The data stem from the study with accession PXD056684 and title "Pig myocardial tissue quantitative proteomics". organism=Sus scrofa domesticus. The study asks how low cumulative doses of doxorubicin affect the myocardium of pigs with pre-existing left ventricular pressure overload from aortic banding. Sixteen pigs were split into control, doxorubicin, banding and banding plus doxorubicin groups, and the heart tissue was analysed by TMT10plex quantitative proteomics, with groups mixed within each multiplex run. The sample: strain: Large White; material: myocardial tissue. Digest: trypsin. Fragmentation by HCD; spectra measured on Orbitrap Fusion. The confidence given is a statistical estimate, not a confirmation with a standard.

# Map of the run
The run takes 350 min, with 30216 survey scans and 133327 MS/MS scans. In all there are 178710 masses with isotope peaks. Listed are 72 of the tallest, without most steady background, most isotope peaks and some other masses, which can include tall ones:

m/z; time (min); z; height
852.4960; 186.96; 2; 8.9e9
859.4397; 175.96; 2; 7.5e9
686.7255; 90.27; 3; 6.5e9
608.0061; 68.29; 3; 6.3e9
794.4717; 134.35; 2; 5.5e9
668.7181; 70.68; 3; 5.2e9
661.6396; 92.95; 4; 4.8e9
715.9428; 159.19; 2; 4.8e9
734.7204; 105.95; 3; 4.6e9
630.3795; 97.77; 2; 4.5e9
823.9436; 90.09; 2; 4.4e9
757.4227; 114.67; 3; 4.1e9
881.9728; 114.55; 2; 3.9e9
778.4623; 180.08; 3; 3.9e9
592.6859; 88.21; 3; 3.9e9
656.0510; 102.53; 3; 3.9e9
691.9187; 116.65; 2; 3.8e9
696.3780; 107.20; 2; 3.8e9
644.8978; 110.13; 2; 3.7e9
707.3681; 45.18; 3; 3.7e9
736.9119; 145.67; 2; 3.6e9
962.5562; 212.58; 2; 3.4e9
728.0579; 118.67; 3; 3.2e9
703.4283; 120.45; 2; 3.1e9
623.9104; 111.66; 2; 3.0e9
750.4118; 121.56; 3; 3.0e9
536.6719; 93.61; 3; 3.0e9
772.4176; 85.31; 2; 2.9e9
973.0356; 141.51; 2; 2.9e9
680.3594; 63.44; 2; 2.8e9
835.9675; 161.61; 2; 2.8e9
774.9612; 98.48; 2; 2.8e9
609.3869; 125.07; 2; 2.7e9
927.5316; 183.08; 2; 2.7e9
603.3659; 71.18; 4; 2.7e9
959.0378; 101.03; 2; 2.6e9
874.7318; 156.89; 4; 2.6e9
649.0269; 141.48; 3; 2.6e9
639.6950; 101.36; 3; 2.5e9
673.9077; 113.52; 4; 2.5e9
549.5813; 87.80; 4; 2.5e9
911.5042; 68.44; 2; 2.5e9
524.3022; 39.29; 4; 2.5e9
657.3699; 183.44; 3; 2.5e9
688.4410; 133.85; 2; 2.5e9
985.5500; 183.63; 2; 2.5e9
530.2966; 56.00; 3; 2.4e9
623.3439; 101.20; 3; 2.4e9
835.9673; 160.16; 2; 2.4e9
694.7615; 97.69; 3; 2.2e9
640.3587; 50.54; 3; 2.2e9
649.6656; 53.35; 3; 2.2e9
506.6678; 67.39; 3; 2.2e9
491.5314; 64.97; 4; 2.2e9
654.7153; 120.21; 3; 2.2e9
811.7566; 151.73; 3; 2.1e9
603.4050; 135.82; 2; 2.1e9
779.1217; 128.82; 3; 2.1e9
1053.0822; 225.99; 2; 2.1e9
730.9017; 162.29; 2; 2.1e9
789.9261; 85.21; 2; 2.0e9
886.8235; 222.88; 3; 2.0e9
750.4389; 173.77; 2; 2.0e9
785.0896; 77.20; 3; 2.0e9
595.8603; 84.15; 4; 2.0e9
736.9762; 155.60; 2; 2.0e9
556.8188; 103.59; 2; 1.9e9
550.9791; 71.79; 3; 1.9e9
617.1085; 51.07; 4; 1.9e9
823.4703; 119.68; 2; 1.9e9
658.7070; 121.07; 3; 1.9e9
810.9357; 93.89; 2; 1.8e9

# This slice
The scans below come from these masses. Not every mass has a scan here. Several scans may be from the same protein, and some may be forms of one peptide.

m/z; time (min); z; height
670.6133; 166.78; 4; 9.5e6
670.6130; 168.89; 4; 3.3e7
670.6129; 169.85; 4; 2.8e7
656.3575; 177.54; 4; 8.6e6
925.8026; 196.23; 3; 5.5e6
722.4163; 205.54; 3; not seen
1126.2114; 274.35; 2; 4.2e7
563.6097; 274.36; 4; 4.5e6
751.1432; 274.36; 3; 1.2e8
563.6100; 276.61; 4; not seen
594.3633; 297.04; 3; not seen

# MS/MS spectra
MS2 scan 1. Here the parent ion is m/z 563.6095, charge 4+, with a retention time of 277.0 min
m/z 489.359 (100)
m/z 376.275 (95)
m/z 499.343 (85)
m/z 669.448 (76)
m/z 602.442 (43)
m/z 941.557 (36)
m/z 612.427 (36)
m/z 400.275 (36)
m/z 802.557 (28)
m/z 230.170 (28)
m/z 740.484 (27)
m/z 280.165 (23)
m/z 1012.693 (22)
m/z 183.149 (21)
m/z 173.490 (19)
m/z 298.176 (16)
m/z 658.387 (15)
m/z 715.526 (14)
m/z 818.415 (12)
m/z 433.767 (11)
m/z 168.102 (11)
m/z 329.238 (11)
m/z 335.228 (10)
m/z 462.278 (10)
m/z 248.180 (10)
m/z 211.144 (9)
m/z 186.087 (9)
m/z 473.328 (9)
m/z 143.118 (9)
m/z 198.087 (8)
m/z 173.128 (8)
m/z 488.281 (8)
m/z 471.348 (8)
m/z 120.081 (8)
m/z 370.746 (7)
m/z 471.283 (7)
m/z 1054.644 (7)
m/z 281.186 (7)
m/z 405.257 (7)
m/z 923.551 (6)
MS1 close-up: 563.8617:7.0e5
Suggested sequence: [TMT6plex]-VAVLGASGGIGQPLSLLLK[TMT6plex] - near certain
Protein: Malate dehydrogenase, mitochondrial (MDH2, P00346)
Peak identities: 489.359 (y2); 376.275 (y1); 499.343 (b3); 669.448 (b5); 602.442 (y3); 941.557 (b9); 612.427 (b4); 400.275 (b2); 802.557 (y5); 230.170 (tag ion); 740.484 (b6); 280.165 (PLS-H2O internal); 1012.693 (y7); 183.149 (PL-CO internal); 298.176 (PLS internal); 715.526 (y4); 329.238 (b1); 211.144 (PL internal); 186.087 (GQ internal); 471.348 (a3); 1054.644 (b10); 923.551 (b9-H2O)

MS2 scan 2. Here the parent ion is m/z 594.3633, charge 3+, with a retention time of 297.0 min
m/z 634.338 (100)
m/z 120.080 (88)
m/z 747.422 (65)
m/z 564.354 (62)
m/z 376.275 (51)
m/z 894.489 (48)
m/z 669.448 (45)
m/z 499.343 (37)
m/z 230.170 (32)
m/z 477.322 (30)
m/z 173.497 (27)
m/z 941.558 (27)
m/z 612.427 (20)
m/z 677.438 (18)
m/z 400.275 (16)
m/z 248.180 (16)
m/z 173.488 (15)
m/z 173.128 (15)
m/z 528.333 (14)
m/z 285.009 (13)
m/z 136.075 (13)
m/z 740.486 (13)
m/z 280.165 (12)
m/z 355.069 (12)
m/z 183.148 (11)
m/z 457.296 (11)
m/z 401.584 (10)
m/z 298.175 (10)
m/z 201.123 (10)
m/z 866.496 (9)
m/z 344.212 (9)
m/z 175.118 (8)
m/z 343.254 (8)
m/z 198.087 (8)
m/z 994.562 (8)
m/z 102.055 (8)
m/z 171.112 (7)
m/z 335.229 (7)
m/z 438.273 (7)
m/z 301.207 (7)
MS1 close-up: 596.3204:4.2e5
Relative to scan 1, this peptide measures about 470.34 Da lighter. Shared peaks include scan 1's b2, b3, b4, b5, b6 and b9.
Suggested sequence: [TMT6plex]-VAVLGASGGIGQPLSLL - very likely
Protein: Malate dehydrogenase, mitochondrial (MDH2, P00346)
Peak identities: 669.448 (b5); 499.343 (b3); 230.170 (tag ion); 941.558 (b9); 612.427 (b4); 400.275 (b2); 740.486 (b6)

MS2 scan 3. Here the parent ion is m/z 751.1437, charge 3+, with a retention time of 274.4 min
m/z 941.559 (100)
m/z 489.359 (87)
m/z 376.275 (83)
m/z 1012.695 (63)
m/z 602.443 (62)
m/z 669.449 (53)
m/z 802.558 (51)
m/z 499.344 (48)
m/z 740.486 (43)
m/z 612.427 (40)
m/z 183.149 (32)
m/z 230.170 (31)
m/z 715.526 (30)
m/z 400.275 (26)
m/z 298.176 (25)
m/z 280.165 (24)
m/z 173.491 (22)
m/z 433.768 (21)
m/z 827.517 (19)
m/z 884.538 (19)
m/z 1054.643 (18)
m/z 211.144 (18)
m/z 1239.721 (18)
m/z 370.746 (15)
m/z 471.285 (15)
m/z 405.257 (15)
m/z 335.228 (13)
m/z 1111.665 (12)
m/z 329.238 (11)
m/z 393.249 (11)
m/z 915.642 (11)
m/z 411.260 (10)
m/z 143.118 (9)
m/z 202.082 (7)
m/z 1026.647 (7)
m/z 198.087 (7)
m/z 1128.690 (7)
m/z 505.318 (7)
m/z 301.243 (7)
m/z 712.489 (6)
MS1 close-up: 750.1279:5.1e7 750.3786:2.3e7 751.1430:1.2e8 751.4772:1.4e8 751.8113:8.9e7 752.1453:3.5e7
Same neutral mass as scan 1, at another charge, but 3 min earlier. The peaks in common include scan 1's b9, b10, y1, y2, y3, y4, y5 and y7.
Suggested sequence: [TMT6plex]-VAVLGASGGIGQPLSLLLK[TMT6plex] - near certain
Protein: Malate dehydrogenase, mitochondrial (MDH2, P00346)
Peak identities: 941.559 (b9); 489.359 (y2); 376.275 (y1); 1012.695 (y7); 602.443 (y3); 669.449 (b5); 802.558 (y5); 499.344 (b3); 740.486 (b6); 612.427 (b4); 183.149 (PL-CO internal); 230.170 (tag ion); 715.526 (y4); 400.275 (b2); 298.176 (PLS internal); 280.165 (PLS-H2O internal); 827.517 (b7); 884.538 (b8); 1054.643 (b10); 211.144 (PL internal); 1239.721 (b12); 1111.665 (b11); 329.238 (b1); 915.642 (y6); 411.260 (PLSL internal); 202.082 (SGG internal); 1026.647 (a10); 301.243 (a1); 712.489 (a6)

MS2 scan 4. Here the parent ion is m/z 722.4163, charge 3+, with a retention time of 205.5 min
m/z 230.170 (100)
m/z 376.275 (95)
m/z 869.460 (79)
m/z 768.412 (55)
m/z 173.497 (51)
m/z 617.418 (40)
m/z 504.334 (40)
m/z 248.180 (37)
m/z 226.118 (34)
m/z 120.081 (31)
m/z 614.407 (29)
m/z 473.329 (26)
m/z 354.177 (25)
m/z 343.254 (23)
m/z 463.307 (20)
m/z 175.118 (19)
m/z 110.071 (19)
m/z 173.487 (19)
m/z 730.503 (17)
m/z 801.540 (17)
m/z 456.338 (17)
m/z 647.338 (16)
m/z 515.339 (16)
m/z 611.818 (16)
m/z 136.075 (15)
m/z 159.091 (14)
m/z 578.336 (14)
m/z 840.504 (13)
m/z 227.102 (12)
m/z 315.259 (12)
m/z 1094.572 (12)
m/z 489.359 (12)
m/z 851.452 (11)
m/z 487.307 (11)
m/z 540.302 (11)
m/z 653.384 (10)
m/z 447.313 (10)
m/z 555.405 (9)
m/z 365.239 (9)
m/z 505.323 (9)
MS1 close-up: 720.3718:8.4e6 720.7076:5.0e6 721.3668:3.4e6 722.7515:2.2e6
Suggested sequence: [TMT6plex]-YFLDTPQQAAAILQK[TMT6plex] - near certain
Protein: Putative hydroxypyruvate isomerase (A0A480VIG6)
Peak identities: 230.170 (tag ion); 376.275 (y1); 869.460 (b5); 768.412 (b4); 617.418 (y3); 504.334 (y2); 226.118 (PQ internal); 120.081 (imm. F); 354.177 (PQQ internal); 730.503 (y4); 801.540 (y5); 136.075 (imm. Y); 1094.572 (b7); 851.452 (b5-H2O); 487.307 (y2-NH3); 540.302 (b2); 653.384 (b3); 365.239 (a1)

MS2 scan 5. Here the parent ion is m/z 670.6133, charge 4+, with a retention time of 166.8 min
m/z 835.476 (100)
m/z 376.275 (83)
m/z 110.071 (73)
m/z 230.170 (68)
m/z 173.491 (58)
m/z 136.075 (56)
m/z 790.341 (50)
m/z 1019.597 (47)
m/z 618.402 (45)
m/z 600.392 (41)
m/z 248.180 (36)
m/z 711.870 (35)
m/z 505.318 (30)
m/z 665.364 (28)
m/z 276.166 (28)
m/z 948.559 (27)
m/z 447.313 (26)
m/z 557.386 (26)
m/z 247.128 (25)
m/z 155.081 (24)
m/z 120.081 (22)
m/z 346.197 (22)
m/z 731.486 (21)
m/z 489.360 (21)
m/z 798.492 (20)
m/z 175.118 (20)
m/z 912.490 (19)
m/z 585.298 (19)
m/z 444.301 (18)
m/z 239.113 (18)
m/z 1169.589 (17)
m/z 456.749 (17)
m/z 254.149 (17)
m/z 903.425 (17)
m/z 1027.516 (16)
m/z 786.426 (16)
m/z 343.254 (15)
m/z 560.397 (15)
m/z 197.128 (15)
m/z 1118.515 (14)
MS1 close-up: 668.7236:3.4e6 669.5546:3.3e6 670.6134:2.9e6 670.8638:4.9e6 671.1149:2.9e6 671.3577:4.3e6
Suggested sequence: [TMT6plex]-LTLYDIAHTPGVAADLSH[Carbamidomethyl]IETR - likely
Protein: Malate dehydrogenase, mitochondrial (MDH2, P00346), if the peptide is right
Peak identities: 835.476 (b5); 110.071 (imm. H); 230.170 (tag ion); 136.075 (imm. Y); 1019.597 (b7); 711.870 (y13++); 276.166 (y2); 948.559 (b6); 557.386 (b3); 155.081 (PG internal); 175.118 (y1); 912.490 (y7); 585.298 (y10++); 444.301 (b2); 239.113 (HT internal); 1169.589 (y10); 456.749 (y7++); 254.149 (PGV internal); 1027.516 (y8); 343.254 (b1)

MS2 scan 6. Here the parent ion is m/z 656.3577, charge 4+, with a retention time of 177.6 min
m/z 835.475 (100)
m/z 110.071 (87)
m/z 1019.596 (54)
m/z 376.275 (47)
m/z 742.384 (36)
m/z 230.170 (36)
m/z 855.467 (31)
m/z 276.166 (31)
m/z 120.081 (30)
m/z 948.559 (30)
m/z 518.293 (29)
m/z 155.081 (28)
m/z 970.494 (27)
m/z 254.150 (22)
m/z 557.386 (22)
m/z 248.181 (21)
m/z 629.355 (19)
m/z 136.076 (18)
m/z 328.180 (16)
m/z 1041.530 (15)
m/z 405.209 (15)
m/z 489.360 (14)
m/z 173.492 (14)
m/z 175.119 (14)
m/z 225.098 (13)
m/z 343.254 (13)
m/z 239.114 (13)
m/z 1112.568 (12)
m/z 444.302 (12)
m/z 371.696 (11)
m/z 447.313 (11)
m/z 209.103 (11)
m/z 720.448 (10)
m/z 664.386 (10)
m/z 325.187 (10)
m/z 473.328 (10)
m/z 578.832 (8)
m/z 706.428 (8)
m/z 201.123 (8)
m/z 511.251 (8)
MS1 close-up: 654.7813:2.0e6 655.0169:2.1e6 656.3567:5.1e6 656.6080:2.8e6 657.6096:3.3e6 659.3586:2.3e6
Suggested sequence: [TMT6plex]-LTLYDIAHTPGVAADLSHIETR - near certain
Protein: Malate dehydrogenase, mitochondrial (MDH2, P00346)
Peak identities: 835.475 (b5); 110.071 (imm. H); 1019.596 (b7); 742.384 (y6); 230.170 (tag ion); 855.467 (y7); 276.166 (y2); 948.559 (b6); 518.293 (y4); 155.081 (PG internal); 970.494 (y8); 254.150 (PGV internal); 557.386 (b3); 629.355 (b9++); 136.076 (imm. Y); 328.180 (y5++); 1041.530 (y9); 405.209 (y3); 175.119 (y1); 225.098 (SH internal); 343.254 (b1); 239.114 (HT internal); 1112.568 (y10); 444.302 (b2); 371.696 (y6++); 209.103 (AH internal); 720.448 (b4); 325.187 (PGVA internal); 578.832 (b8++); 201.123 (LS internal); 511.251 (PGVAAD internal)

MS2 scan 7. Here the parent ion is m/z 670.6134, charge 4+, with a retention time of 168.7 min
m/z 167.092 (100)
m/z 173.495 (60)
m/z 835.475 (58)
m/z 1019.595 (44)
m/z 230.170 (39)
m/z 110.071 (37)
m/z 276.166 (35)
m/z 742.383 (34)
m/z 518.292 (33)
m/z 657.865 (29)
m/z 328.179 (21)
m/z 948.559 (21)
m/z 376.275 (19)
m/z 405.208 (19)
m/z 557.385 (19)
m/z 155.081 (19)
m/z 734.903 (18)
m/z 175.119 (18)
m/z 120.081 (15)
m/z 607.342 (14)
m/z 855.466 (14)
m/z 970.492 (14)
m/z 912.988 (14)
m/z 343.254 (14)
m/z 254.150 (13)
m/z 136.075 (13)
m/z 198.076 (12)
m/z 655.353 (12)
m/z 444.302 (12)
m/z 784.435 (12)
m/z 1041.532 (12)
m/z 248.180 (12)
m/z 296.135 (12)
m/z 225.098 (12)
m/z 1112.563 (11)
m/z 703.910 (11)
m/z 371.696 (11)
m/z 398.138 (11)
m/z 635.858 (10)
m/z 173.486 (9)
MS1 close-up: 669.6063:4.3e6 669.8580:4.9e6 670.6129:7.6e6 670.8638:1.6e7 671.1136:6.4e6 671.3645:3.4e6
Relative to scan 6, the neutral mass is about 57.02 Da heavier. Recurring here: scan 6's y4, y5++, y6, y6++, y7, y8, y9 and y10. Shifted by that mass, divided by the ion's charge: scan 6's b8++ to 607.342, b9++ to 657.865.
Suggested sequence: [TMT6plex]-LTLYDIAH[Carbamidomethyl]TPGVAADLSHIETR - very likely
Protein: Malate dehydrogenase, mitochondrial (MDH2, P00346)
Peak identities: 835.475 (b5); 1019.595 (b7); 230.170 (tag ion); 110.071 (imm. H); 276.166 (y2); 742.383 (y6); 518.292 (y4); 657.865 (b9++); 328.179 (y5++); 948.559 (b6); 405.208 (y3); 557.385 (b3); 155.081 (PG internal); 734.903 (b11++); 175.119 (y1); 607.342 (b8++); 855.466 (y7); 970.492 (y8); 912.988 (b15++); 343.254 (b1); 254.150 (PGV internal); 136.075 (imm. Y); 655.353 (y5); 444.302 (b2); 784.435 (b12++); 1041.532 (y9); 296.135 (H[Carbamidomethyl]T internal); 225.098 (SH internal); 1112.563 (y10); 371.696 (y6++)

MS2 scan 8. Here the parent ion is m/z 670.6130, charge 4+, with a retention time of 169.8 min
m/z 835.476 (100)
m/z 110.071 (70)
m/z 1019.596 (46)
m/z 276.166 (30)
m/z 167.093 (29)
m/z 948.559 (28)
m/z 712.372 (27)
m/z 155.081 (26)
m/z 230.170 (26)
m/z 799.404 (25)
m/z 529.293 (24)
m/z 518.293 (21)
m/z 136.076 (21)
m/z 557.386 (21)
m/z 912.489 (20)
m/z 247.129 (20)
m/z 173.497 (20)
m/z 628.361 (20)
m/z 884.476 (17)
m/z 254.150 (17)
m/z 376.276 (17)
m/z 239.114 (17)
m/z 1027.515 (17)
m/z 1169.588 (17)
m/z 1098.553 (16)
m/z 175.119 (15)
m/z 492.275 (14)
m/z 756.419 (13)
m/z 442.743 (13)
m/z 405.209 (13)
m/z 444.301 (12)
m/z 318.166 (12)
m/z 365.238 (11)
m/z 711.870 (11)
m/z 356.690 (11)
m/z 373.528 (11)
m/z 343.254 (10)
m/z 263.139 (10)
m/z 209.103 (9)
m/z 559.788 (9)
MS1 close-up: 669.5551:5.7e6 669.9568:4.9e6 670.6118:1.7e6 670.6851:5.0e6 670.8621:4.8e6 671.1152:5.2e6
Same precursor as scan 7. A modification may sit on another residue here, which would move the fragments between the two sites. Shared peaks include scan 7's b3, b5, b6, b7, y1, y2, y3 and y4.
Suggested sequence: [TMT6plex]-LTLYDIAHTPGVAADLSH[Carbamidomethyl]IETR - very likely
Protein: Malate dehydrogenase, mitochondrial (MDH2, P00346)
Peak identities: 835.476 (b5); 110.071 (imm. H); 1019.596 (b7); 276.166 (y2); 948.559 (b6); 712.372 (y5); 155.081 (PG internal); 230.170 (tag ion); 799.404 (y6); 518.293 (y4); 136.076 (imm. Y); 557.386 (b3); 912.489 (y7); 884.476 (b15++); 254.150 (PGV internal); 239.114 (HT internal); 1027.515 (y8); 1169.588 (y10); 1098.553 (y9); 175.119 (y1); 405.209 (y3); 444.301 (b2); 711.870 (y13++); 356.690 (y5++); 343.254 (b1); 209.103 (AH internal); 559.788 (y20++++)

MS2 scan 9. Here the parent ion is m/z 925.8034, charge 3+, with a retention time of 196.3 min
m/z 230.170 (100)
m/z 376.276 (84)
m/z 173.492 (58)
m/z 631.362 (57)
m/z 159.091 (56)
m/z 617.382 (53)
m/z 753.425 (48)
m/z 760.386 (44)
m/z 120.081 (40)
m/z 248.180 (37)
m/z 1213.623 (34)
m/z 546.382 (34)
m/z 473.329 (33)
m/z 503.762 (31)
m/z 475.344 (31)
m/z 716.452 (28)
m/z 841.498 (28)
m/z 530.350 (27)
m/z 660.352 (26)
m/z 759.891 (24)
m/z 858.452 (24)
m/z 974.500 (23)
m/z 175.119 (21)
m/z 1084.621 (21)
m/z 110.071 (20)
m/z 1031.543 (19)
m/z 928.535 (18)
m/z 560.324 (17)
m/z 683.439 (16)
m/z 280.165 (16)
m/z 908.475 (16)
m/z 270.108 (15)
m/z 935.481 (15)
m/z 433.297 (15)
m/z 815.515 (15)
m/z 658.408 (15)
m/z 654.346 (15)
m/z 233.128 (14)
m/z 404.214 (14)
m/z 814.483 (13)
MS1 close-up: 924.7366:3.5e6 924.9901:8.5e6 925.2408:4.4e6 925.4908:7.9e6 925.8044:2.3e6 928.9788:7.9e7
Suggested sequence: [TMT6plex]-AAGSSGFQAAEIGWPYAEPPEALAR - very likely
Protein: Putative hydroxypyruvate isomerase (A0A480VIG6)
Peak identities: 230.170 (tag ion); 159.091 (imm. W); 753.425 (y7); 120.081 (imm. F); 1213.623 (y11); 660.352 (b6); 175.119 (y1); 280.165 (y5++); 935.481 (b8)
Another precursor seems to contribute: [TMT6plex]-VSGSAPISVGWFQDGNEVVSGPK[TMT6plex] [z=3] - 376.276 (y1); 473.329 (y2); 530.350 (y3); 560.324 (b4); 617.382 (y4); 631.362 (b5); 716.452 (y5); 815.515 (y6); 841.498 (b7); 928.535 (b8); 1084.621 (b10)

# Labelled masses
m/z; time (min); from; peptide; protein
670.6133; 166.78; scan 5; [TMT6plex]-LTLYDIAHTPGVAADLSH[Carbamidomethyl]IETR (uncertain); MDH2, if the peptide is right
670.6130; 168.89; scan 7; [TMT6plex]-LTLYDIAH[Carbamidomethyl]TPGVAADLSHIETR; MDH2
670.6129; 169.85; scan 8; [TMT6plex]-LTLYDIAHTPGVAADLSH[Carbamidomethyl]IETR; MDH2
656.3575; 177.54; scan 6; [TMT6plex]-LTLYDIAHTPGVAADLSHIETR; MDH2
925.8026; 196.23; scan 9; [TMT6plex]-AAGSSGFQAAEIGWPYAEPPEALAR; Putative hydroxypyruvate isomerase (A0A480VIG6)
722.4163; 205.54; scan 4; [TMT6plex]-YFLDTPQQAAAILQK[TMT6plex]; Putative hydroxypyruvate isomerase (A0A480VIG6)
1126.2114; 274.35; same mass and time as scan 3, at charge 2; [TMT6plex]-VAVLGASGGIGQPLSLLLK[TMT6plex]; MDH2
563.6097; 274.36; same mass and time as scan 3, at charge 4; [TMT6plex]-VAVLGASGGIGQPLSLLLK[TMT6plex]; MDH2
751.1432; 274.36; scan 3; [TMT6plex]-VAVLGASGGIGQPLSLLLK[TMT6plex]; MDH2
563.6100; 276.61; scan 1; [TMT6plex]-VAVLGASGGIGQPLSLLLK[TMT6plex]; MDH2
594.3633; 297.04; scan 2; [TMT6plex]-VAVLGASGGIGQPLSLL; MDH2

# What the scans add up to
- Scans 1, 2, 3, 6, 7 and 8: 3 peptides of Malate dehydrogenase, mitochondrial (MDH2, P00346). These scans cover residues 27-45 and 53-74 of its 338 residues. Scan 5 may belong here too.
- Scans 4 and 9: 2 peptides of Putative hydroxypyruvate isomerase (A0A480VIG6). These scans cover residues 26-50 and 161-175 of its 277 residues.